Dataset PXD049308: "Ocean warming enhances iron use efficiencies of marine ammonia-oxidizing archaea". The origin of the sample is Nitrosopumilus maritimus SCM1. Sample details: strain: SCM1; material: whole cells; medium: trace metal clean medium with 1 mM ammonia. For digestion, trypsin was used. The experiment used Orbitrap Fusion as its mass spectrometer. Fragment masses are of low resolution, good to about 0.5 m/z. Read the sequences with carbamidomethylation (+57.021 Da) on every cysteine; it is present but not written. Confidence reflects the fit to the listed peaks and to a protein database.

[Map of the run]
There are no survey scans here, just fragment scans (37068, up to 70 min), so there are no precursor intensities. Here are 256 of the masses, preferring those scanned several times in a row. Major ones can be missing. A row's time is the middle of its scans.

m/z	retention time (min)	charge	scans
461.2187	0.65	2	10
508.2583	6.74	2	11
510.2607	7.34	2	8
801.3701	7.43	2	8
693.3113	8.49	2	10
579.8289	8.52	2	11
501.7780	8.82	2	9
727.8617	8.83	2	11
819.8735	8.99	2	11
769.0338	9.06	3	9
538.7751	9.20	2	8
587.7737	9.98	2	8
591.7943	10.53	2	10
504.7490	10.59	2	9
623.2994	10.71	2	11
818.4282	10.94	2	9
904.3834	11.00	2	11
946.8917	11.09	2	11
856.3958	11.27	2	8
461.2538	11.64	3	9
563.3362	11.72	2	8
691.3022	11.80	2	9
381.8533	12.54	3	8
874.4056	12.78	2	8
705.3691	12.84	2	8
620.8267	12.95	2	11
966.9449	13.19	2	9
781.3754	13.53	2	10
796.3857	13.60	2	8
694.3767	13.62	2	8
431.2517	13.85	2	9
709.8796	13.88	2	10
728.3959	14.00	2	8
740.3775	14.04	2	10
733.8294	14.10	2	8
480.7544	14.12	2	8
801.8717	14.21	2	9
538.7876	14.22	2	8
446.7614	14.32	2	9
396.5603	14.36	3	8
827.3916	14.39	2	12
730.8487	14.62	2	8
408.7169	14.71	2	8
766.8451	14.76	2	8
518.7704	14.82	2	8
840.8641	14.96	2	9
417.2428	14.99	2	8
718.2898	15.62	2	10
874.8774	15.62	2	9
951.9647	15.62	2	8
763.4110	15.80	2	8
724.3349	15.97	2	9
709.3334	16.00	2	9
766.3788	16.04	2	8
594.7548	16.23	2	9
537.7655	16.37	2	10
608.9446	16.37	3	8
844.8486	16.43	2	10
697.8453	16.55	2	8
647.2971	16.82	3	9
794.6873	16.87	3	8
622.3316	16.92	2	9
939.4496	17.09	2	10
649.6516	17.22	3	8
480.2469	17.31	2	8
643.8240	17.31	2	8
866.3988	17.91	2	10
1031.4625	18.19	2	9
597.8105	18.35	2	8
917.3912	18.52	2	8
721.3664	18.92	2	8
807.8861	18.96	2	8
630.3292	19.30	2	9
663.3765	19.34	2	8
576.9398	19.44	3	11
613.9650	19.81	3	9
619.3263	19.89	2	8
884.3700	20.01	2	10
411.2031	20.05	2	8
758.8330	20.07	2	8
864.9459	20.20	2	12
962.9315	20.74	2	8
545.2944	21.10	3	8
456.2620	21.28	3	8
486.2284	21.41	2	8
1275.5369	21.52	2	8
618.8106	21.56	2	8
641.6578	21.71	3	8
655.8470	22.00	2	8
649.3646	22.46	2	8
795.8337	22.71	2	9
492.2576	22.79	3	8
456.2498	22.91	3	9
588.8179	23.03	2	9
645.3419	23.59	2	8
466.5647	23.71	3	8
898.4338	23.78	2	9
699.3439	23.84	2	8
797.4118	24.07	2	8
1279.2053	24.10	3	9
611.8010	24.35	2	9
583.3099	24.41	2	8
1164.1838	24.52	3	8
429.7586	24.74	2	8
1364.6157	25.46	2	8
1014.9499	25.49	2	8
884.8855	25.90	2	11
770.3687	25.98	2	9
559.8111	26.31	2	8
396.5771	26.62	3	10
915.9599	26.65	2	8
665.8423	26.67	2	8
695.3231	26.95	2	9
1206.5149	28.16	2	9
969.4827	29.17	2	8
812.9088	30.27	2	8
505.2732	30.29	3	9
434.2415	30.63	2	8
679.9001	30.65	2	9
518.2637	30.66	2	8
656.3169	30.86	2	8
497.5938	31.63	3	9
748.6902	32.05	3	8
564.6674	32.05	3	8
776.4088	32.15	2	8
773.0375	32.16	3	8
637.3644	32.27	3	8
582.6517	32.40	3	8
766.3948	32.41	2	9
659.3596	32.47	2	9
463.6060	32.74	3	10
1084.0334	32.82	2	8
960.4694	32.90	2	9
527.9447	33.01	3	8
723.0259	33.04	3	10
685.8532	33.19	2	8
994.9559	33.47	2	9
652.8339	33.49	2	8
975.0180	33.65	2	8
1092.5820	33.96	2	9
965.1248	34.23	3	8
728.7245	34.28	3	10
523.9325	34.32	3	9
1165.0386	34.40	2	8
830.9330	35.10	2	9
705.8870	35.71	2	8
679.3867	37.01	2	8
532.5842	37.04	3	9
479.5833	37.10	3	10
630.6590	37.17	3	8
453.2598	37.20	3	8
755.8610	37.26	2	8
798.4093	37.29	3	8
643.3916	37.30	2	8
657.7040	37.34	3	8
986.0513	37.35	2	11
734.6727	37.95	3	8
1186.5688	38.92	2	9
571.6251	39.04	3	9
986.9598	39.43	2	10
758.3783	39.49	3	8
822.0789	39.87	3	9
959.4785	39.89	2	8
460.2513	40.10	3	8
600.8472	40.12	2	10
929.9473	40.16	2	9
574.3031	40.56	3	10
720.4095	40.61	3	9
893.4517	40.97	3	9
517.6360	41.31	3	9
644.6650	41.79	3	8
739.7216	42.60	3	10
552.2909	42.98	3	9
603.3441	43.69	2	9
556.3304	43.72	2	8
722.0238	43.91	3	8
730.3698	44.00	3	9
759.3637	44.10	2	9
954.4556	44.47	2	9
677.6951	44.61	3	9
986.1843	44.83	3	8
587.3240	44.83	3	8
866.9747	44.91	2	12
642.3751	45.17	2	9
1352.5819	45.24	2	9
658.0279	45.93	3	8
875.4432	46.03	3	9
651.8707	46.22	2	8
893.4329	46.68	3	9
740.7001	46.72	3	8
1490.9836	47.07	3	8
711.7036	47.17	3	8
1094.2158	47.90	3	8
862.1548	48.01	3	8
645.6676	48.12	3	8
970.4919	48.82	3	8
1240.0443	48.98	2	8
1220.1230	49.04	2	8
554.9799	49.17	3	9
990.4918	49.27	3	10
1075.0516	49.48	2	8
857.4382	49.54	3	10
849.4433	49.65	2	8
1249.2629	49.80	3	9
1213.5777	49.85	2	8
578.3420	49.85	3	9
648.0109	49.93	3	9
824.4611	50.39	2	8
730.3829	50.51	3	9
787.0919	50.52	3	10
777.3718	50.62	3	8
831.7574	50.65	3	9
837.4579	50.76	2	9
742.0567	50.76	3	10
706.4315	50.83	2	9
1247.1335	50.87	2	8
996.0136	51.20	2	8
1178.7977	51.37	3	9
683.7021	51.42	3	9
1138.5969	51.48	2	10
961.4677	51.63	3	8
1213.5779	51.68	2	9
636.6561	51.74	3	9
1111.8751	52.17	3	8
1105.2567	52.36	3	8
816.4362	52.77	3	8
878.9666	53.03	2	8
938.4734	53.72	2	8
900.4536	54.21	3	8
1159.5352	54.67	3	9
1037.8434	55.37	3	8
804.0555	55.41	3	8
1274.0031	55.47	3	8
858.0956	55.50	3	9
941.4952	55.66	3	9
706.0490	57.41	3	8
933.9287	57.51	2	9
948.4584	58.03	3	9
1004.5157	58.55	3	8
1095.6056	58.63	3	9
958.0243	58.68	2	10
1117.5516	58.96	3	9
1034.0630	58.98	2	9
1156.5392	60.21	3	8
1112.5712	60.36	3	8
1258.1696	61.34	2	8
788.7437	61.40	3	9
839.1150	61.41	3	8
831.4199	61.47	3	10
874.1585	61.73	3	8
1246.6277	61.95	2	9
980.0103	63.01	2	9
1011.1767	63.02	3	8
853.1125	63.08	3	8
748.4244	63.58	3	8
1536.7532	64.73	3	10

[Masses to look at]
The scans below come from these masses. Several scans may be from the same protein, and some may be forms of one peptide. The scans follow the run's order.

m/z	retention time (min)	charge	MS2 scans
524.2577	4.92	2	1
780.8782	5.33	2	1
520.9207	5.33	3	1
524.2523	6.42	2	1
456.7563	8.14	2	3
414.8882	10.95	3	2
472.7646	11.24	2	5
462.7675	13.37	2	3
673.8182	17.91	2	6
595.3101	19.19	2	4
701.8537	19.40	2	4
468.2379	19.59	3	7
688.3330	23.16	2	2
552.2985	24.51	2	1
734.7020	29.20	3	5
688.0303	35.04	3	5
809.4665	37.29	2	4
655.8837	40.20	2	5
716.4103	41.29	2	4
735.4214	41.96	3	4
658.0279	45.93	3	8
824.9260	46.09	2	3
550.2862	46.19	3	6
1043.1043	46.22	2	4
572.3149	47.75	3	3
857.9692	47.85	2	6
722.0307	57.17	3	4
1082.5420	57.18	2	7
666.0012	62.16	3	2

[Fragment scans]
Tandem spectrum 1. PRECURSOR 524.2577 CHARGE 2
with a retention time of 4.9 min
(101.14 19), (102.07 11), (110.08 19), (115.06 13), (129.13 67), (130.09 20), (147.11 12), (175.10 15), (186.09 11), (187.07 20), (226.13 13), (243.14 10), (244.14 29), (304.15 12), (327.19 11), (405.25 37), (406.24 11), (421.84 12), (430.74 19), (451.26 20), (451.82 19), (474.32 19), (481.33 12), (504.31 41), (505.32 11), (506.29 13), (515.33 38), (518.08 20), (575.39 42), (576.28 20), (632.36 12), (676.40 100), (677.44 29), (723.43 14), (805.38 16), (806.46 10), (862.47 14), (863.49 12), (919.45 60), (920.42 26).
Peak assignments: 175.10: y1, 304.15: y2, 405.25: y3, 504.31: y4, 575.39: y5, 676.40: y6, 805.38: y7, 862.47: y8, 919.45: y9, 129.13: b2, 186.09: b3, 243.14: b4, 101.14: a2, 515.33: parent-H2O++, 406.24: y3 iso1, 505.32: y4 iso1, 576.28: y5 iso1, 677.44: y6 iso1, 806.46: y7 iso1, 920.42: y9 iso1
Proposed sequence: GAGGETAVTER
Posterior probability: 99%
Source protein: AAA family ATPase, CDC48 subfamily (Nmar_0101, A9A140)

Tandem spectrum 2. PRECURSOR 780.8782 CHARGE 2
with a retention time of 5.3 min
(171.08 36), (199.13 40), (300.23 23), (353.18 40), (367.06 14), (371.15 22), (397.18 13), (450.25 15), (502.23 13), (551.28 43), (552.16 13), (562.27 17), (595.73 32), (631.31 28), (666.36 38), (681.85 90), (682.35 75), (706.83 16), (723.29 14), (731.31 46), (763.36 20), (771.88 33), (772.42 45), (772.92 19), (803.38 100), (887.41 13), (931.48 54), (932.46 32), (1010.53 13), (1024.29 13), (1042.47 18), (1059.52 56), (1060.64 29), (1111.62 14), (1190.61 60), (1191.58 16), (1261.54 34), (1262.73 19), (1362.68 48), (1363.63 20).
Peak assignments: 450.25: y4, 551.28: y5, 666.36: y6, 803.38: y7, 931.48: y8, 1059.52: y9, 1190.61: y10, 595.73: y10++, 1261.54: y11, 631.31: y11++, 1362.68: y12, 681.85: y12++, 731.31: y13++, 199.13: b2, 300.23: b3, 371.15: b4, 502.23: b5, 1010.53: b9, 1111.62: b10, 1042.47: y9-NH3, 353.18: b4-H2O, 171.08: a2, 771.88: parent-H2O++, 552.16: y5 iso1, 932.46: y8 iso1, 1060.64: y9 iso1, 1191.58: y10 iso1, 1262.73: y11 iso1, 1363.63: y12 iso1
Proposed sequence: VVTAMQQHDTSTSR
Posterior probability: 99%
Source protein: SNF7 (Nmar_0061, A9A552)

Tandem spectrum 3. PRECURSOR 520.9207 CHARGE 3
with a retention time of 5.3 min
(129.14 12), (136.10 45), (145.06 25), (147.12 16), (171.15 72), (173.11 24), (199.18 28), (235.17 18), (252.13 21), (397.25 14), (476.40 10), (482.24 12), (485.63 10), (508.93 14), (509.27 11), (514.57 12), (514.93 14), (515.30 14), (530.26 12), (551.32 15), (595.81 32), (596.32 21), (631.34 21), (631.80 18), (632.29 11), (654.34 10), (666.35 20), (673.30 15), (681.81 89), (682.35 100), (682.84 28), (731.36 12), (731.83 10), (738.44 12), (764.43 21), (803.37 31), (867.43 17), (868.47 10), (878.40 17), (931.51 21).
The same neutral mass as scan 2, at another charge and at about the same time. Recurring here: that scan's y5, y6, y7, y8, y10++, y11++, y12++ and y13++.
Peak assignments: 551.32: y5, 666.35: y6, 803.37: y7, 931.51: y8, 530.26: y9++, 595.81: y10++, 631.34: y11++, 681.81: y12++, 731.36: y13++, 199.18: b2, 171.15: a2, 514.93: parent-H2O+++
Proposed sequence: VVTAMQQHDTSTSR
Posterior probability: 99%
Source protein: SNF7 (Nmar_0061, A9A552)

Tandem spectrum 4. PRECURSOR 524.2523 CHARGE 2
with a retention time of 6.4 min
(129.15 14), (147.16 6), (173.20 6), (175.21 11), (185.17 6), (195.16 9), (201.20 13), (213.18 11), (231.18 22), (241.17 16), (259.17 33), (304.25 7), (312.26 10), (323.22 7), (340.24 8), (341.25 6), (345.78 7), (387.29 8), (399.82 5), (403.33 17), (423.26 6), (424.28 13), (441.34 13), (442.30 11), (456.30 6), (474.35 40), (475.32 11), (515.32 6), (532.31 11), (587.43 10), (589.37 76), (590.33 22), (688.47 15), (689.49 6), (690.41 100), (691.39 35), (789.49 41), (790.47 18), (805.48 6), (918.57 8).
Peak assignments: 175.21: y1, 304.25: y2, 403.33: y3, 532.31: y4, 589.37: y5, 690.41: y6, 345.78: y6++, 789.49: y7, 918.57: y8, 259.17: b2, 241.17: b2-H2O, 340.24: b3-H2O, 441.34: b4-H2O, 231.18: a2, 590.33: y5 iso1, 691.39: y6 iso1, 790.47: y7 iso1
Proposed sequence: EEVTGEVER
Posterior probability: 99%
Source protein: AAA family ATPase, CDC48 subfamily (Nmar_0101, A9A140)

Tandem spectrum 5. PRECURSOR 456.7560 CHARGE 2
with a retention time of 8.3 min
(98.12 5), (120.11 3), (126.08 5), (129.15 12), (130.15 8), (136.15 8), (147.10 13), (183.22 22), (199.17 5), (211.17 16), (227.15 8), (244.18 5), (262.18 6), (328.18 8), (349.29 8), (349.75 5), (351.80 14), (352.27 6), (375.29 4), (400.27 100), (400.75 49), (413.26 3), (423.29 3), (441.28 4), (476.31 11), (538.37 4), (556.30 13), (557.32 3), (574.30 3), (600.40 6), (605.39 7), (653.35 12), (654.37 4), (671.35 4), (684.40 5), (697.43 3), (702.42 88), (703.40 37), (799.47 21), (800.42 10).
Peak assignments: 147.10: y1, 262.18: y2, 375.29: y3, 476.31: y4, 605.39: y5, 702.42: y6, 351.80: y6++, 799.47: y7, 400.27: y7++, 211.17: b2, 538.37: b5, 129.15: y1-H2O, 244.18: y2-H2O, 684.40: y6-H2O, 183.22: a2, 703.40: y6 iso1, 800.42: y7 iso1
Proposed sequence: IPPETLDK
Posterior probability: 99%
Source protein: AAA family ATPase, CDC48 subfamily (Nmar_0101, A9A140)

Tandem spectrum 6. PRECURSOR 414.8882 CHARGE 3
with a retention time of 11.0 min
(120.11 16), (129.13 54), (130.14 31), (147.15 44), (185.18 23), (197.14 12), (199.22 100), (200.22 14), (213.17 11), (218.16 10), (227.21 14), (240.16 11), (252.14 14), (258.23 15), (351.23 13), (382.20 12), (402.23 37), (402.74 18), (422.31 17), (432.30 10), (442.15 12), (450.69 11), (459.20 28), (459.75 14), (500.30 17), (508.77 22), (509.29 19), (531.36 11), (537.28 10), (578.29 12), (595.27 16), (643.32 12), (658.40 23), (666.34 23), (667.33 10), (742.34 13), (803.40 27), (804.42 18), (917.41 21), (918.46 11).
Peak assignments: 147.15: y1, 422.31: y3, 537.28: y4, 666.34: y5, 803.40: y6, 402.23: y6++, 917.41: y7, 459.20: y7++, 508.77: y8++, 227.21: b2, 129.13: y1-H2O, 199.22: a2, 120.11: immonium F, 667.33: y5 iso1, 804.42: y6 iso1, 918.46: y7 iso1
Proposed sequence: LIVNHEDFQK
Posterior probability: 99%
Source protein: AAA family ATPase, CDC48 subfamily (Nmar_0101, A9A140)

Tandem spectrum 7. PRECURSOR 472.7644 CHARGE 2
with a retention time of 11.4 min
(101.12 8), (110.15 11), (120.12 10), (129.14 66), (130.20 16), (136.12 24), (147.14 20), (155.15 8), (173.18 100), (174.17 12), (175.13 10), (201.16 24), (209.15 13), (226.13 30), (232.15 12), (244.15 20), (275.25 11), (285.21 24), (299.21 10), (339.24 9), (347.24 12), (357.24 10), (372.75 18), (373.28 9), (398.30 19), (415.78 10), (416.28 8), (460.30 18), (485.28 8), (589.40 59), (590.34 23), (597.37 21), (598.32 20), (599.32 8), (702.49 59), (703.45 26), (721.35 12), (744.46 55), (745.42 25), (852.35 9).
Peak assignments: 147.14: y1, 347.24: y3, 460.30: y4, 597.37: y5, 299.21: y5++, 744.46: y6, 372.75: y6++, 201.16: b2, 485.28: b4, 129.14: y1-H2O, 173.18: a2, 110.15: immonium H, 120.12: immonium F, 745.42: y6 iso1
Proposed sequence: TVFHIAEK
Posterior probability: 99%
Source protein: AAA family ATPase, CDC48 subfamily (Nmar_0101, A9A140)

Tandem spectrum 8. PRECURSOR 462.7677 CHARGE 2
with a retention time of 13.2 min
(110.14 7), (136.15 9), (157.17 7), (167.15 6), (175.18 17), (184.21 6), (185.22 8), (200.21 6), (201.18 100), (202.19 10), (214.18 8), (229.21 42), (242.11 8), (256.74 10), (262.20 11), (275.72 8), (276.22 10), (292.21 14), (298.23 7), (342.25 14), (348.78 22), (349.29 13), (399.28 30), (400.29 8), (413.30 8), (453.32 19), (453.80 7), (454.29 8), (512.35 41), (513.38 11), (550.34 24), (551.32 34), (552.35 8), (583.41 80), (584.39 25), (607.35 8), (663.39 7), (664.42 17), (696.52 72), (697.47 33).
Peak assignments: 175.18: y1, 262.20: y2, 399.28: y3, 512.35: y4, 256.74: y4++, 583.41: y5, 292.21: y5++, 696.52: y6, 348.78: y6++, 229.21: b2, 342.25: b3, 413.30: b4, 663.39: b6, 157.17: y1-H2O, 201.18: a2, 453.80: parent-H2O++, 110.14: immonium H, 400.29: y3 iso1, 513.38: y4 iso1, 584.39: y5 iso1, 697.47: y6 iso1
Proposed sequence: DILAIHSR
Posterior probability: 99%
Source protein: AAA family ATPase, CDC48 subfamily (Nmar_0101, A9A140)

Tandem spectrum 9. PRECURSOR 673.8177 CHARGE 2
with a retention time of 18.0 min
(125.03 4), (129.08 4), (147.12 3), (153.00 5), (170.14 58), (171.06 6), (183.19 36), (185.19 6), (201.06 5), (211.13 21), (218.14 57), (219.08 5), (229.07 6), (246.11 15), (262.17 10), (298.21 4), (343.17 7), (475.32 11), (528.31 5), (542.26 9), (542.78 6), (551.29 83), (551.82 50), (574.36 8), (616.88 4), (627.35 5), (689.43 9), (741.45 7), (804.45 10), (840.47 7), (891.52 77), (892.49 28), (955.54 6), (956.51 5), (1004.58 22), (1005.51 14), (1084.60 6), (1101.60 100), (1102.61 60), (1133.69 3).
Peak assignments: 147.12: y1, 262.17: y2, 475.32: y4, 574.36: y5, 689.43: y6, 804.45: y7, 891.52: y8, 1004.58: y9, 1101.60: y10, 551.29: y10++, 616.88: y11++, 246.11: b2, 343.17: b3, 129.08: y1-H2O, 1084.60: y10-NH3, 542.26: y10-H2O++, 229.07: b2-NH3, 218.14: a2, 892.49: y8 iso1, 1005.51: y9 iso1, 1102.61: y10 iso1
Proposed sequence: NMPLSDDVNVDK
Posterior probability: 99%
Source protein: AAA family ATPase, CDC48 subfamily (Nmar_0101, A9A140)

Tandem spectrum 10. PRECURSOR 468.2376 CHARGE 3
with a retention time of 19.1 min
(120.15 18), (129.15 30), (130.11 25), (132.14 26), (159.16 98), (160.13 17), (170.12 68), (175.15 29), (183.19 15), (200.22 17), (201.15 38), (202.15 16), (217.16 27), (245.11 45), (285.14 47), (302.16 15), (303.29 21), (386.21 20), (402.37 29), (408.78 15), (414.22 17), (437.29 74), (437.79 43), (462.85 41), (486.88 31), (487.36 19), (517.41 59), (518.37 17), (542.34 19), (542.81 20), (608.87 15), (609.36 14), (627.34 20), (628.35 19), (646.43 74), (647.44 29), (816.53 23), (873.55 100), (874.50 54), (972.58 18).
Peak assignments: 175.15: y1, 303.29: y2, 402.37: y3, 517.41: y4, 646.43: y5, 816.53: y7, 408.78: y7++, 873.55: y8, 437.29: y8++, 972.58: y9, 486.88: y9++, 608.87: y11++, 302.16: b2, 159.16: immonium W, 518.37: y4 iso1, 647.44: y5 iso1, 874.50: y8 iso1
Proposed sequence: WDEVGGLEDVKR
Posterior probability: 99%
Source protein: AAA family ATPase, CDC48 subfamily (Nmar_0101, A9A140)

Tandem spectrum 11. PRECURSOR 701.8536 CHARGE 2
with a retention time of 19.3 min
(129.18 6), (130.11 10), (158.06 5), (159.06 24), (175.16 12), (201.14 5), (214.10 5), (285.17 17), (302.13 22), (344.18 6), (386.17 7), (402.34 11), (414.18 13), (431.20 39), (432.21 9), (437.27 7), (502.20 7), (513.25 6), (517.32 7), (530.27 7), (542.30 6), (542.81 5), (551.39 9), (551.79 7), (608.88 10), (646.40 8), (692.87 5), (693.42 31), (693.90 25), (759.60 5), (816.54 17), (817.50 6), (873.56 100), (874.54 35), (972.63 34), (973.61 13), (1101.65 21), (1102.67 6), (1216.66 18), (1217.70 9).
The same neutral mass as scan 10, at another charge and at about the same time. Shared peaks include scan 10's y3, y4, y5, y7, y8, y8++, y9 and y11++.
Peak assignments: 175.16: y1, 402.34: y3, 517.32: y4, 646.40: y5, 759.60: y6, 816.54: y7, 873.56: y8, 437.27: y8++, 972.63: y9, 1101.65: y10, 551.39: y10++, 1216.66: y11, 608.88: y11++, 302.13: b2, 431.20: b3, 530.27: b4, 158.06: y1-NH3, 542.30: y10-H2O++, 414.18: b3-NH3, 513.25: b4-NH3, 502.20: a4, 285.17: y2-H2O or b2-NH3, 692.87: parent-H2O++, 432.21: b3 iso1, 817.50: y7 iso1, 874.54: y8 iso1, 973.61: y9 iso1, 1102.67: y10 iso1, 1217.70: y11 iso1
Proposed sequence: WDEVGGLEDVKR
Posterior probability: 99%
Source protein: AAA family ATPase, CDC48 subfamily (Nmar_0101, A9A140)

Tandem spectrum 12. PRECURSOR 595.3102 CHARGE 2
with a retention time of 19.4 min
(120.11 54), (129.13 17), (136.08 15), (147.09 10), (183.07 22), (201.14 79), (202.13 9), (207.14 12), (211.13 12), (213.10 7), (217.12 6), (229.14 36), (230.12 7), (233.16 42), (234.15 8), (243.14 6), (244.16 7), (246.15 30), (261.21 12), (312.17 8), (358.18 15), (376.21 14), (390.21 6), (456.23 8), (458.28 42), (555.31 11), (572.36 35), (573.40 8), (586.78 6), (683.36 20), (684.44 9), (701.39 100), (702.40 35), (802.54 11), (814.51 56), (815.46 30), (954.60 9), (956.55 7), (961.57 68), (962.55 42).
Peak assignments: 147.09: y1, 246.15: y2, 458.28: y4, 572.36: y5, 701.39: y6, 814.51: y7, 961.57: y8, 229.14: b2, 376.21: b3, 129.13: y1-H2O, 555.31: y5-NH3, 683.36: y6-H2O, 211.13: b2-H2O, 358.18: b3-H2O, 201.14: a2, 120.11: immonium F, 573.40: y5 iso1, 684.44: y6-H2O iso1, 702.40: y6 iso1, 815.46: y7 iso1, 962.55: y8 iso1
Proposed sequence: EVFIENPDVK
Posterior probability: 99%
Source protein: AAA family ATPase, CDC48 subfamily (Nmar_0101, A9A140)

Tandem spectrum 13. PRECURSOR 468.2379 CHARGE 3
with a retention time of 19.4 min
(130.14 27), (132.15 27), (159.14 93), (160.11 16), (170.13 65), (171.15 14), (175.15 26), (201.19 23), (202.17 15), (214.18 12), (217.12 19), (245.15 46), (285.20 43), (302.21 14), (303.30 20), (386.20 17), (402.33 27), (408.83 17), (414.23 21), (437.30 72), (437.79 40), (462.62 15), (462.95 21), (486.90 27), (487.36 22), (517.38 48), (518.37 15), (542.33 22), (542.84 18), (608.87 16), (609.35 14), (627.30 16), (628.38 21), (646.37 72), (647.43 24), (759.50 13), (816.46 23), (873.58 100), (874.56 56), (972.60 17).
Same neutral mass as scan 11, in a different charge state and at about the same time. Shared peaks include that scan's y4, y5, y6, y7, y8, y8++, y9 and y11++.
Peak assignments: 175.15: y1, 303.30: y2, 402.33: y3, 517.38: y4, 646.37: y5, 759.50: y6, 816.46: y7, 408.83: y7++, 873.58: y8, 437.30: y8++, 972.60: y9, 486.90: y9++, 608.87: y11++, 302.21: b2, 628.38: y5-H2O, 462.62: parent-H2O+++, 159.14: immonium W, 518.37: y4 iso1, 647.43: y5 iso1, 874.56: y8 iso1
Proposed sequence: WDEVGGLEDVKR
Posterior probability: 99%
Source protein: AAA family ATPase, CDC48 subfamily (Nmar_0101, A9A140)

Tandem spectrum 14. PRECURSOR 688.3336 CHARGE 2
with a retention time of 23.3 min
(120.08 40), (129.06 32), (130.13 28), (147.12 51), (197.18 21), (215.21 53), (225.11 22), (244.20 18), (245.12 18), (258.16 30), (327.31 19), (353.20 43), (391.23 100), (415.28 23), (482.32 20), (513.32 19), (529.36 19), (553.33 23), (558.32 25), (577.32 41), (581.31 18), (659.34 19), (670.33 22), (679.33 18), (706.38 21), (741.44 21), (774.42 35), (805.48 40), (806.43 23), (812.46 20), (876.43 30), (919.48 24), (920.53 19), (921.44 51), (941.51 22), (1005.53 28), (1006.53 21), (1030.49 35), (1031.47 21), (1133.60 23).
Peak assignments: 147.12: y1, 391.23: y3, 577.32: y4, 706.38: y5, 805.48: y6, 876.43: y7, 1005.53: y8, 1133.60: y9, 670.33: b6, 129.06: y1-H2O, 558.32: y9-H2O++, 225.11: b2-H2O, 353.20: b3-H2O, 482.32: b4-H2O, 553.33: b5-H2O, 215.21: a2, 679.33: parent-H2O++, 806.43: y6 iso1, 1006.53: y8 iso1
Proposed sequence: ELQEAVEWPM(+15.99)K
Posterior probability: 99%
Source protein: AAA family ATPase, CDC48 subfamily (Nmar_0101, A9A140)

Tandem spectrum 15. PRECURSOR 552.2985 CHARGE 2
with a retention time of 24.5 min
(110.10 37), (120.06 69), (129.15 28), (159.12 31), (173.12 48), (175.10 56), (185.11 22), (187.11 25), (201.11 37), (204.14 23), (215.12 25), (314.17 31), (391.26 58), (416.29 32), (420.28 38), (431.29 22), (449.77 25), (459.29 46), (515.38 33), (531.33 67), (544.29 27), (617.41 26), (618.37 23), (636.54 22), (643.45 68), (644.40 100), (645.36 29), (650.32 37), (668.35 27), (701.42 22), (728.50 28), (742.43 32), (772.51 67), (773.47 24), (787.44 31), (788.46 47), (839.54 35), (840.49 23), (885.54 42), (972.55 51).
Peak assignments: 175.10: y1, 416.29: y3, 515.38: y4, 643.45: y5, 772.51: y6, 885.54: y7, 972.55: y8, 201.11: b2-H2O, 314.17: b3-H2O, 773.47: y6 iso1
Proposed sequence: MSLEQVQLR
Posterior probability: 99%
Source protein: SNF7 (Nmar_0061, A9A552)

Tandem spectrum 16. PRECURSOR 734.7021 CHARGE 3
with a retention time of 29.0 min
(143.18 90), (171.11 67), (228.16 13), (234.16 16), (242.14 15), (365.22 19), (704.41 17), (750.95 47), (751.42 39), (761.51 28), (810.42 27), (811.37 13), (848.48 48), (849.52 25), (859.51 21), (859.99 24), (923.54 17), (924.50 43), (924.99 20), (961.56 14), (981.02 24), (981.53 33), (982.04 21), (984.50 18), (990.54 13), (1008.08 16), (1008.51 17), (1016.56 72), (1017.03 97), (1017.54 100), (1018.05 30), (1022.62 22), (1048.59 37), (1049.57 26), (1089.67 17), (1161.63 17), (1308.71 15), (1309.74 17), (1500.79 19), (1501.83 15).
Peak assignments: 234.16: y2, 365.22: y3, 704.41: y6, 761.51: y7, 848.48: y8, 961.56: y9, 1048.59: y10, 1161.63: y11, 1308.71: y12, 859.51: y16++, 981.02: y18++, 1016.56: y19++, 171.11: b2, 242.14: b3, 143.18: a2, 849.52: y8 iso1, 1049.57: y10 iso1
Proposed sequence: AVANESNAHFISISGPEIMSK
Posterior probability: 99%
Source protein: AAA family ATPase, CDC48 subfamily (Nmar_0101, A9A140)

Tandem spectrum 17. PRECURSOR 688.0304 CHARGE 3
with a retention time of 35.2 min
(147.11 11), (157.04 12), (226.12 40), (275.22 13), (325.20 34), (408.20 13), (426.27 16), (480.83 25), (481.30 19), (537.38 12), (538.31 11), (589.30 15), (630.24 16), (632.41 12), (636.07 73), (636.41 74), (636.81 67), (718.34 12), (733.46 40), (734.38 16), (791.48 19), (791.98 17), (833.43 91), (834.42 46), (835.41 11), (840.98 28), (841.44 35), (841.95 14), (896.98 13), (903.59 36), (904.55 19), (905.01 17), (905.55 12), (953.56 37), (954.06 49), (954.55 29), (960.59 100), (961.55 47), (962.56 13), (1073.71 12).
Peak assignments: 147.11: y1, 275.22: y2, 632.41: y5, 733.46: y6, 903.59: y8, 960.59: y9, 480.83: y9++, 1073.71: y10, 537.38: y10++, 791.48: y14++, 840.98: y15++, 905.01: y16++, 953.56: y17++, 636.41: y17+++, 157.04: b2, 481.30: b5, 226.12: a3, 734.38: y6 iso1, 904.55: y8 iso1, 961.55: y9 iso1
Proposed sequence: GVPQVTYEDIGGLTDEIKK
Posterior probability: 99%
Source protein: AAA family ATPase, CDC48 subfamily (Nmar_0101, A9A140)

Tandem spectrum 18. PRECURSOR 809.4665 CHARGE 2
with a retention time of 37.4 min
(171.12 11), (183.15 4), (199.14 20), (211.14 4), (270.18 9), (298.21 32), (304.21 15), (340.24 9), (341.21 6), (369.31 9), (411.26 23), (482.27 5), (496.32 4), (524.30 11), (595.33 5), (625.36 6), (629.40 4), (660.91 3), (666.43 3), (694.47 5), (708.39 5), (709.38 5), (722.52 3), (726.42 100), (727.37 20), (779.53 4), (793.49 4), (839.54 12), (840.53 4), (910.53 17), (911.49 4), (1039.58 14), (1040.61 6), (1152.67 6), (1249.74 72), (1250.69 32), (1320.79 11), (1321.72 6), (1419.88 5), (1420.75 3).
Peak assignments: 304.21: y2, 629.40: y5, 726.42: y6, 839.54: y7, 910.53: y8, 1039.58: y9, 1152.67: y10, 1249.74: y11, 625.36: y11++, 1320.79: y12, 660.91: y12++, 1419.88: y13, 199.14: b2, 298.21: b3, 369.31: b4, 779.53: b8, 411.26: y7-H2O++, 171.12: a2, 270.18: a3, 727.37: y6 iso1, 840.53: y7 iso1, 911.49: y8 iso1, 1040.61: y9 iso1, 1250.69: y11 iso1, 1321.72: y12 iso1, 1420.75: y13 iso1
Proposed sequence: VVVAPLEAIPPIDER
Posterior probability: 99%
Source protein: AAA family ATPase, CDC48 subfamily (Nmar_0101, A9A140)

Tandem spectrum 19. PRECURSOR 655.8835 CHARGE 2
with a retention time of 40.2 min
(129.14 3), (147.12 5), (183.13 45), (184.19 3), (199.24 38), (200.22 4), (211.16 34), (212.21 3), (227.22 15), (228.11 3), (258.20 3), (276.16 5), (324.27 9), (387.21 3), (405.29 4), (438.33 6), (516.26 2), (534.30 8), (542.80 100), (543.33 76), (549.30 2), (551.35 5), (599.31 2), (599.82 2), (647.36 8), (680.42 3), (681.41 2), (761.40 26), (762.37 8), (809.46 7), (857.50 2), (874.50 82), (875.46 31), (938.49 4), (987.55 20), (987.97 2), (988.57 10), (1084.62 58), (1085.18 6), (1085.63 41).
Peak assignments: 147.12: y1, 276.16: y2, 405.29: y3, 534.30: y4, 647.36: y5, 761.40: y6, 874.50: y7, 987.55: y8, 1084.62: y9, 542.80: y9++, 599.31: y10++, 227.22: b2, 324.27: b3, 129.14: y1-H2O, 258.20: y2-H2O, 387.21: y3-H2O, 516.26: y4-H2O, 857.50: y7-NH3, 199.24: a2, 762.37: y6 iso1, 875.46: y7 iso1
Proposed sequence: LLPILNLEEEK
Posterior probability: 99%
Source protein: AAA family ATPase, CDC48 subfamily (Nmar_0101, A9A140)

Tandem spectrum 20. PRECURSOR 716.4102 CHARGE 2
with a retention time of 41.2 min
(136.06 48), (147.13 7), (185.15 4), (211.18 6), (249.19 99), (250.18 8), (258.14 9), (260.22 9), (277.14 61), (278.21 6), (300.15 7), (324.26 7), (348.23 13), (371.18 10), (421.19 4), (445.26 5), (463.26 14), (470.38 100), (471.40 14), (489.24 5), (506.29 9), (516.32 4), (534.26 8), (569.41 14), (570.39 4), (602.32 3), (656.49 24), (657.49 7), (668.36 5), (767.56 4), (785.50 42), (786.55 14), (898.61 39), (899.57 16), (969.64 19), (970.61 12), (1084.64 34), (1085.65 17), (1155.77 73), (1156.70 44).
Peak assignments: 147.13: y1, 260.22: y2, 470.38: y4, 569.41: y5, 656.49: y6, 785.50: y7, 898.61: y8, 969.64: y9, 1084.64: y10, 1155.77: y11, 277.14: b2, 348.23: b3, 463.26: b4, 534.26: b5, 767.56: y7-H2O, 445.26: b4-H2O, 516.32: b5-H2O, 249.19: a2, 506.29: a5, 471.40: y4 iso1, 570.39: y5 iso1, 657.49: y6 iso1, 786.55: y7 iso1, 899.57: y8 iso1, 970.61: y9 iso1, 1085.65: y10 iso1, 1156.70: y11 iso1
Proposed sequence: YLADALESVPLIK
Posterior probability: 99%
Source protein: AAA family ATPase, CDC48 subfamily (Nmar_0101, A9A140)

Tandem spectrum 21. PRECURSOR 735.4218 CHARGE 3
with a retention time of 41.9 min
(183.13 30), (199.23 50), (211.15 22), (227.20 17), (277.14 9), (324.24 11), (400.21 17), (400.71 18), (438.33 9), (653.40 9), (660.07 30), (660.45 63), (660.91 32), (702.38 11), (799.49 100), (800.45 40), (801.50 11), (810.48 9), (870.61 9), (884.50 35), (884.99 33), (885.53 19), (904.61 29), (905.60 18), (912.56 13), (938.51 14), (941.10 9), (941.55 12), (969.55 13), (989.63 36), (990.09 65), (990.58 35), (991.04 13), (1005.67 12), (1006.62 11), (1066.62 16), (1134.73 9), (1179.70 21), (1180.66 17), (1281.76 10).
Relative to scan 19, the neutral mass is about 893.49 Da heavier. Recurring here: scan 19's b2 and b3. Moved by the same mass, divided by the ion's charge: scan 19's y9++ to 989.63 (y17++ here).
Peak assignments: 702.38: y6, 799.49: y7, 400.21: y7++, 912.56: y8, 884.50: y15++, 941.10: y16++, 989.63: y17++, 660.45: y17+++, 227.20: b2, 324.24: b3, 1281.76: y11-NH3, 199.23: a2, 800.45: y7 iso1
Proposed sequence: LLPILNLEEEKIPPETLDK
Posterior probability: 90%
Source protein: AAA family ATPase, CDC48 subfamily (Nmar_0101, A9A140)

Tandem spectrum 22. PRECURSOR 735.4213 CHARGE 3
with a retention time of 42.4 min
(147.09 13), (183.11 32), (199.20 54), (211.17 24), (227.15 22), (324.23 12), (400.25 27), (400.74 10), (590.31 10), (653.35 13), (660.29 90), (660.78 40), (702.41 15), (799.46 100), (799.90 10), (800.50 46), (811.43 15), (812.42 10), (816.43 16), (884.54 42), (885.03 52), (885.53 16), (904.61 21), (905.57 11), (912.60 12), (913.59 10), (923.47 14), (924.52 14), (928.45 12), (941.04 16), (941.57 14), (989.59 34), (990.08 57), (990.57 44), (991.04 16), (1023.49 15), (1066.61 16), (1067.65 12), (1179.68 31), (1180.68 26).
Same precursor as scan 21. The peaks in common include that scan's y6, y7, y7++, y8, y15++, y16++, y17++ and y17+++.
Peak assignments: 147.09: y1, 702.41: y6, 799.46: y7, 400.25: y7++, 912.60: y8, 884.54: y15++, 590.31: y15+++, 941.04: y16++, 989.59: y17++, 660.29: y17+++, 227.15: b2, 324.23: b3, 199.20: a2
Proposed sequence: LLPILNLEEEKIPPETLDK
Posterior probability: 90%
Source protein: AAA family ATPase, CDC48 subfamily (Nmar_0101, A9A140)

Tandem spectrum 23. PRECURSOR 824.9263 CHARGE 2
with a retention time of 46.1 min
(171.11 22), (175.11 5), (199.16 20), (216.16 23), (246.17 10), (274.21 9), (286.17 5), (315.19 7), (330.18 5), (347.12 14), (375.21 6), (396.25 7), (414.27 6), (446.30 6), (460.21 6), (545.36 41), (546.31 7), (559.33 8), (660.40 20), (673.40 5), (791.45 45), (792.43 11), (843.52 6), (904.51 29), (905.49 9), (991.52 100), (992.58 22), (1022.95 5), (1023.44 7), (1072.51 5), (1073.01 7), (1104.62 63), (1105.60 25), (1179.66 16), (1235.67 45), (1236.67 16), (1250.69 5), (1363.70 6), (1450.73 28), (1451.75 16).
Peak assignments: 175.11: y1, 246.17: y2, 375.21: y3, 660.40: y6, 791.45: y7, 904.51: y8, 991.52: y9, 1104.62: y10, 1235.67: y11, 1363.70: y12, 1450.73: y13, 199.16: b2, 286.17: b3, 414.27: b4, 673.40: y12-H2O++, 171.11: a2, 545.36: y5 or b5, 792.43: y7 iso1, 905.49: y8 iso1, 992.58: y9 iso1, 1105.60: y10 iso1, 1236.67: y11 iso1, 1451.75: y13 iso1
Proposed sequence: VVSQMLSLMDGLEAR
Posterior probability: 99%
Source protein: AAA family ATPase, CDC48 subfamily (Nmar_0101, A9A140)

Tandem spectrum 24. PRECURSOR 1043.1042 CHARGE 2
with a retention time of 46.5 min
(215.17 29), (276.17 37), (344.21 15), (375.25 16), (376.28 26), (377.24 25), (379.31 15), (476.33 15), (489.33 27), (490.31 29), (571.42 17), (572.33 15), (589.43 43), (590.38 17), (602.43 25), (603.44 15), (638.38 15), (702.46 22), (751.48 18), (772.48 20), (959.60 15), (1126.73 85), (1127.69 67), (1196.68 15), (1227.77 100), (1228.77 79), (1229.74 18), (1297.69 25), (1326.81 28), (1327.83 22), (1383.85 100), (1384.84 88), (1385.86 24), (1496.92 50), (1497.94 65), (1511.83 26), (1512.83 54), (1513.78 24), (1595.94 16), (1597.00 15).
Peak assignments: 376.28: y3, 489.33: y4, 602.43: y5, 772.48: y7, 1126.73: y11, 1227.77: y12, 1326.81: y13, 1383.85: y14, 1496.92: y15, 1595.94: y16, 215.17: b2, 490.31: b4, 589.43: b5, 702.46: b6, 959.60: b9, 344.21: b3-H2O, 571.42: b5-H2O, 590.38: b5 iso1, 1228.77: y12 iso1, 1327.83: y13 iso1
Proposed sequence: LTFQVIGVTPAADAVLITQK
Posterior probability: 99%
Source protein: AAA family ATPase, CDC48 subfamily (Nmar_0101, A9A140)

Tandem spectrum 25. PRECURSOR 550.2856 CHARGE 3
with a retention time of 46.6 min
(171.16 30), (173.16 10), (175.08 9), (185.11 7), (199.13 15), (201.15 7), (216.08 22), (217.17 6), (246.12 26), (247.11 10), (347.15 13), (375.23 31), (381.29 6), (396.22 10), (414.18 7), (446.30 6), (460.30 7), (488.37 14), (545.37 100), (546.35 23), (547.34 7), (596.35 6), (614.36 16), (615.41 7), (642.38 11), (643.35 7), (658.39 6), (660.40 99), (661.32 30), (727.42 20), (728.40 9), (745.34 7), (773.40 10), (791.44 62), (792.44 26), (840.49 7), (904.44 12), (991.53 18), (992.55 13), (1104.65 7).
The same neutral mass as scan 23, at another charge. The peaks in common include scan 23's b4, y1, y2, y3, y6, y7, y8 and y9.
Peak assignments: 175.08: y1, 246.12: y2, 375.23: y3, 488.37: y4, 660.40: y6, 791.44: y7, 904.44: y8, 991.53: y9, 199.13: b2, 414.18: b4, 658.39: b6, 745.34: b7, 642.38: y6-H2O, 773.40: y7-H2O, 727.42: b7-H2O, 840.49: b8-H2O, 171.16: a2, 396.22: y7++ or b4-H2O, 545.37: y5 or b5, 661.32: y6 iso1, 728.40: b7-H2O iso1, 792.44: y7 iso1, 992.55: y9 iso1
Proposed sequence: VVSQMLSLMDGLEAR
Posterior probability: 99%
Source protein: AAA family ATPase, CDC48 subfamily (Nmar_0101, A9A140)

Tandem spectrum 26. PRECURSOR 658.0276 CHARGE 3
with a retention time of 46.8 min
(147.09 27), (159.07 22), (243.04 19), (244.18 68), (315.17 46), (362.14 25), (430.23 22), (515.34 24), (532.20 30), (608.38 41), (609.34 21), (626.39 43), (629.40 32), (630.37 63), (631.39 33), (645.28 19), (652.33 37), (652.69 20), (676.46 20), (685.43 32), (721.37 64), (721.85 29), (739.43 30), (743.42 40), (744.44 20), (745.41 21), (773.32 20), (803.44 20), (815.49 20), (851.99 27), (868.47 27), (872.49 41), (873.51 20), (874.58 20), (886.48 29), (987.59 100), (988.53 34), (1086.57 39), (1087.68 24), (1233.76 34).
Peak assignments: 147.09: y1, 244.18: y2, 315.17: y3, 515.34: y5, 630.37: y6, 743.42: y7, 872.49: y8, 987.59: y9, 1086.57: y10, 1233.76: y11, 626.39: b6, 739.43: b7, 886.48: b8, 773.32: b14++, 868.47: b8-H2O, 608.38: b6-H2O or y11-H2O++, 652.33: parent-H2O+++, 631.39: y6 iso1, 744.44: y7 iso1, 873.51: y8 iso1, 988.53: y9 iso1, 1087.68: y10 iso1
Proposed sequence: EKAPSIIFVDEIDSIAPK
Posterior probability: 99%
Source protein: AAA family ATPase, CDC48 subfamily (Nmar_0101, A9A140)

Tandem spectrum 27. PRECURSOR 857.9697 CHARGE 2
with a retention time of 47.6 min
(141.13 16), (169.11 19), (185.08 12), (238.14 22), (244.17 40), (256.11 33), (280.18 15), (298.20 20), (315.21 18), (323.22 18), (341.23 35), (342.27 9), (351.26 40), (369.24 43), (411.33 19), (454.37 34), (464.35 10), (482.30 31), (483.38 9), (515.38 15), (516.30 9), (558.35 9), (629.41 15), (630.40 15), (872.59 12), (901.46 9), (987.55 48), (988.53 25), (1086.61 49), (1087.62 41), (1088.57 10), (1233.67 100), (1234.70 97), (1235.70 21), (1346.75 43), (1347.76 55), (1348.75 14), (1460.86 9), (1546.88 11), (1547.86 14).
Compared with scan 26, this peptide measures about 257.14 Da lighter. The peaks in common include scan 26's y2, y3, y5, y6, y8, y9, y10 and y11. Shifted by that mass: scan 26's b6 to 369.24 (b4 here), b7 to 482.30 (b5 here), b8 to 629.41 (b6 here).
Peak assignments: 244.17: y2, 315.21: y3, 515.38: y5, 630.40: y6, 872.59: y8, 987.55: y9, 1086.61: y10, 1233.67: y11, 1346.75: y12, 1546.88: y14, 169.11: b2, 256.11: b3, 369.24: b4, 482.30: b5, 629.41: b6, 298.20: y3-NH3, 411.33: y4-NH3, 238.14: b3-H2O, 351.26: b4-H2O, 464.35: b5-H2O, 141.13: a2, 341.23: a4, 454.37: a5, 483.38: b5 iso1, 988.53: y9 iso1, 1087.62: y10 iso1, 1234.70: y11 iso1
Proposed sequence: APSIIFVDEIDSIAPK
Posterior probability: 99%
Source protein: AAA family ATPase, CDC48 subfamily (Nmar_0101, A9A140)

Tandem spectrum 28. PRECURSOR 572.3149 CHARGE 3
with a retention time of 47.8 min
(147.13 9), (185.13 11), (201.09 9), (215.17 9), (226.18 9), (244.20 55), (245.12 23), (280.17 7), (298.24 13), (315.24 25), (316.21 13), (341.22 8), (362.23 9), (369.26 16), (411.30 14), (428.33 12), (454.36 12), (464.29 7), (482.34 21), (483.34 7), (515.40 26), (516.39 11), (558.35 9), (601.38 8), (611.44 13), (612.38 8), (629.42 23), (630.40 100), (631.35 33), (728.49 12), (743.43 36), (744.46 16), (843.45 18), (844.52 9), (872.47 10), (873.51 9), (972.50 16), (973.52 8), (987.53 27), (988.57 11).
Same neutral mass as scan 27, in a different charge state and at about the same time. Recurring here: that scan's b5, b6, y2, y3, y5, y6, y8 and y9.
Peak assignments: 147.13: y1, 244.20: y2, 315.24: y3, 428.33: y4, 515.40: y5, 630.40: y6, 743.43: y7, 872.47: y8, 987.53: y9, 369.26: b4, 482.34: b5, 629.42: b6, 728.49: b7, 843.45: b8, 972.50: b9, 226.18: y2-H2O, 298.24: y3-NH3, 411.30: y4-NH3, 464.29: b5-H2O, 611.44: b6-H2O, 341.22: a4, 454.36: a5, 483.34: b5 iso1, 516.39: y5 iso1, 631.35: y6 iso1, 744.46: y7 iso1, 844.52: b8 iso1, 973.52: b9 iso1, 988.57: y9 iso1
Proposed sequence: APSIIFVDEIDSIAPK
Posterior probability: 99%
Source protein: AAA family ATPase, CDC48 subfamily (Nmar_0101, A9A140)

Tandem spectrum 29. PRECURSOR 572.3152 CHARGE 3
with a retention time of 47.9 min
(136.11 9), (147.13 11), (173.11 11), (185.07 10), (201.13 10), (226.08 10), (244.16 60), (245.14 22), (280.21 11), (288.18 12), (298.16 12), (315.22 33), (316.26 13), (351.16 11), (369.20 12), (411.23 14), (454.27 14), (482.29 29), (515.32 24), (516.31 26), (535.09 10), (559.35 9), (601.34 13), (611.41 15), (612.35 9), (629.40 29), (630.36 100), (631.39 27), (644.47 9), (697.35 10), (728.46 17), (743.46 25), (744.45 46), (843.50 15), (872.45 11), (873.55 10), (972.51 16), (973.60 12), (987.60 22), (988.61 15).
Same precursor as scan 28 and at about the same time. Shared peaks include that scan's y1, y2, y3, y5, y6, y7, y8 and y9.
Peak assignments: 147.13: y1, 244.16: y2, 315.22: y3, 515.32: y5, 630.36: y6, 743.46: y7, 872.45: y8, 987.60: y9, 369.20: b4, 482.29: b5, 629.40: b6, 728.46: b7, 843.50: b8, 972.51: b9, 644.47: b12++, 298.16: y3-NH3, 411.23: y4-NH3, 351.16: b4-H2O, 611.41: b6-H2O, 454.27: a5, 631.39: y6 iso1, 973.60: b9 iso1, 988.61: y9 iso1
Proposed sequence: APSIIFVDEIDSIAPK
Posterior probability: 98%
Source protein: AAA family ATPase, CDC48 subfamily (Nmar_0101, A9A140)

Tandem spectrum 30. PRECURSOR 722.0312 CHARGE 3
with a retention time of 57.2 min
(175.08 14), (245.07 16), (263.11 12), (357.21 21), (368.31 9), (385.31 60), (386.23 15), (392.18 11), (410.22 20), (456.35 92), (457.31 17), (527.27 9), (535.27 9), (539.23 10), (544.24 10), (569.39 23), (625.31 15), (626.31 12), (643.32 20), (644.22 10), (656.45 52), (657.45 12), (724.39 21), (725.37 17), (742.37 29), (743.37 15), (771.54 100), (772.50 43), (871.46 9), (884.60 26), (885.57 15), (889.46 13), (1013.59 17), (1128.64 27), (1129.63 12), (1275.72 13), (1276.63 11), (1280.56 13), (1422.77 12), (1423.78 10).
Peak assignments: 175.08: y1, 385.31: y3, 456.35: y4, 569.39: y5, 656.45: y6, 771.54: y7, 884.60: y8, 1013.59: y9, 1128.64: y10, 1275.72: y11, 1422.77: y12, 544.24: b5, 643.32: b6, 742.37: b7, 889.46: b8, 1280.56: b11, 368.31: y3-NH3, 527.27: b5-NH3, 625.31: b6-H2O, 724.39: b7-H2O, 871.46: b8-H2O, 386.23: y3 iso1, 457.31: y4 iso1, 644.22: b6 iso1, 657.45: y6 iso1, 743.37: b7 iso1, 772.50: y7 iso1, 885.57: y8 iso1, 1129.63: y10 iso1, 1276.63: y11 iso1, 1423.78: y12 iso1
Proposed sequence: QSAPCVVFFDEIDSIAPIR
Posterior probability: 99%
Source protein: AAA family ATPase, CDC48 subfamily (Nmar_0101, A9A140)

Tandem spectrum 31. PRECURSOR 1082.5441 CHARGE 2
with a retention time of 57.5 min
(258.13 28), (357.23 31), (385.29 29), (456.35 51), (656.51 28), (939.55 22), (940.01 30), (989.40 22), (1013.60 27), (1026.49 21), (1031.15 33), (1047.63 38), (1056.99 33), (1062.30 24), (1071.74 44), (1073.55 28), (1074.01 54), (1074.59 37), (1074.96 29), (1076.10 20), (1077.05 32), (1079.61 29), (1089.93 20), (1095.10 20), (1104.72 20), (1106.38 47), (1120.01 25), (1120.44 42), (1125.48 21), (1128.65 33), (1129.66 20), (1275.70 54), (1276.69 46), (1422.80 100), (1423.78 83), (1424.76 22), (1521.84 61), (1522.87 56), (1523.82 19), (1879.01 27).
Same neutral mass as scan 30, at another charge and at about the same time. The peaks in common include that scan's y3, y4, y6, y9, y10, y11 and y12.
Peak assignments: 385.29: y3, 456.35: y4, 656.51: y6, 1013.60: y9, 1128.65: y10, 1275.70: y11, 1422.80: y12, 1521.84: y13, 939.55: y16++, 1074.01: parent-H2O++, 1129.66: y10 iso1, 1276.69: y11 iso1, 1423.78: y12 iso1, 1522.87: y13 iso1
Proposed sequence: QSAPCVVFFDEIDSIAPIR
Posterior probability: 99%
Source protein: AAA family ATPase, CDC48 subfamily (Nmar_0101, A9A140)

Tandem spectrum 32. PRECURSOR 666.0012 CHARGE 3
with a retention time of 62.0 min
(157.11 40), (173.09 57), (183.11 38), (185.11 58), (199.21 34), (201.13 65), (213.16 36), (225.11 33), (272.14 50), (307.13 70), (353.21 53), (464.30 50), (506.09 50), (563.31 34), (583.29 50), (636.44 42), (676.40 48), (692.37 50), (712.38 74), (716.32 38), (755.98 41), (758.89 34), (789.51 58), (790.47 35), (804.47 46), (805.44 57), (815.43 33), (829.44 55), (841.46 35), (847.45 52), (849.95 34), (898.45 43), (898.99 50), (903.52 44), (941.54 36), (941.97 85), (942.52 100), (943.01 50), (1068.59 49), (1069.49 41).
Peak assignments: 307.13: y2, 583.29: y4, 712.38: y5, 1068.59: y9, 898.45: y16++, 941.97: y17++, 201.13: b2, 272.14: b3, 829.44: b8, 183.11: b2-H2O, 173.09: a2, 1069.49: y9 iso1
Proposed sequence: ISAISHGYVGADLEYLCK
Posterior probability: 99%
Source protein: AAA family ATPase, CDC48 subfamily (Nmar_0101, A9A140)

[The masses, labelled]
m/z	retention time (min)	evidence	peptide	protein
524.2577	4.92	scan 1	GAGGETAVTER	AAA family ATPase, CDC48 subfamily (A9A140)
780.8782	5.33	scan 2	VVTAMQQHDTSTSR	SNF7 (A9A552)
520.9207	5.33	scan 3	VVTAMQQHDTSTSR	SNF7 (A9A552)
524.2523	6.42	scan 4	EEVTGEVER	AAA family ATPase, CDC48 subfamily (A9A140)
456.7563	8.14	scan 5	IPPETLDK	AAA family ATPase, CDC48 subfamily (A9A140)
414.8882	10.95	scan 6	LIVNHEDFQK	AAA family ATPase, CDC48 subfamily (A9A140)
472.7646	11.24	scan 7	TVFHIAEK	AAA family ATPase, CDC48 subfamily (A9A140)
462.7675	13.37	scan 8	DILAIHSR	AAA family ATPase, CDC48 subfamily (A9A140)
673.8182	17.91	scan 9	NMPLSDDVNVDK	AAA family ATPase, CDC48 subfamily (A9A140)
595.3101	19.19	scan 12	EVFIENPDVK	AAA family ATPase, CDC48 subfamily (A9A140)
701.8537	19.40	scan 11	WDEVGGLEDVKR	AAA family ATPase, CDC48 subfamily (A9A140)
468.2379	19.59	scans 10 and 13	WDEVGGLEDVKR	AAA family ATPase, CDC48 subfamily (A9A140)
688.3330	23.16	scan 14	ELQEAVEWPM(+15.99)K	AAA family ATPase, CDC48 subfamily (A9A140)
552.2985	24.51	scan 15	MSLEQVQLR	SNF7 (A9A552)
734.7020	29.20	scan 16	AVANESNAHFISISGPEIMSK	AAA family ATPase, CDC48 subfamily (A9A140)
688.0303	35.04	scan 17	GVPQVTYEDIGGLTDEIKK	AAA family ATPase, CDC48 subfamily (A9A140)
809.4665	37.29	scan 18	VVVAPLEAIPPIDER	AAA family ATPase, CDC48 subfamily (A9A140)
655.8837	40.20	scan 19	LLPILNLEEEK	AAA family ATPase, CDC48 subfamily (A9A140)
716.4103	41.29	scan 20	YLADALESVPLIK	AAA family ATPase, CDC48 subfamily (A9A140)
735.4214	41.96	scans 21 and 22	LLPILNLEEEKIPPETLDK	AAA family ATPase, CDC48 subfamily (A9A140)
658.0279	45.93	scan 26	EKAPSIIFVDEIDSIAPK	AAA family ATPase, CDC48 subfamily (A9A140)
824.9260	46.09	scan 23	VVSQMLSLMDGLEAR	AAA family ATPase, CDC48 subfamily (A9A140)
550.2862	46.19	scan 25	VVSQMLSLMDGLEAR	AAA family ATPase, CDC48 subfamily (A9A140)
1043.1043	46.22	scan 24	LTFQVIGVTPAADAVLITQK	AAA family ATPase, CDC48 subfamily (A9A140)
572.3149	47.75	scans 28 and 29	APSIIFVDEIDSIAPK	AAA family ATPase, CDC48 subfamily (A9A140)
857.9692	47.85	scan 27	APSIIFVDEIDSIAPK	AAA family ATPase, CDC48 subfamily (A9A140)
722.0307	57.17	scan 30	QSAPCVVFFDEIDSIAPIR	AAA family ATPase, CDC48 subfamily (A9A140)
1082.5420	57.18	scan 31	QSAPCVVFFDEIDSIAPIR	AAA family ATPase, CDC48 subfamily (A9A140)
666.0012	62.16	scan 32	ISAISHGYVGADLEYLCK	AAA family ATPase, CDC48 subfamily (A9A140)

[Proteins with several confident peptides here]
- Scans 1, 4, 5, 6, 7, 8, 9, 10, 11, 12, 13, 14, 16, 17, 18, 19, 20, 21, 22, 23, 24, 25, 26, 27, 28, 29, 30, 31 and 32: 22 peptides of AAA family ATPase, CDC48 subfamily (Nmar_0101, A9A140). These scans cover residues 97-124, 137-164, 170-188, 230-250, 268-285, 287-295, 297-311, 352-389, 399-427, 439-471 and 541-570 of its 722 residues.
- Scans 2, 3 and 15: 2 peptides of SNF7 (Nmar_0061, A9A552). These scans cover residues 66-79 and 100-108 of its 216 residues.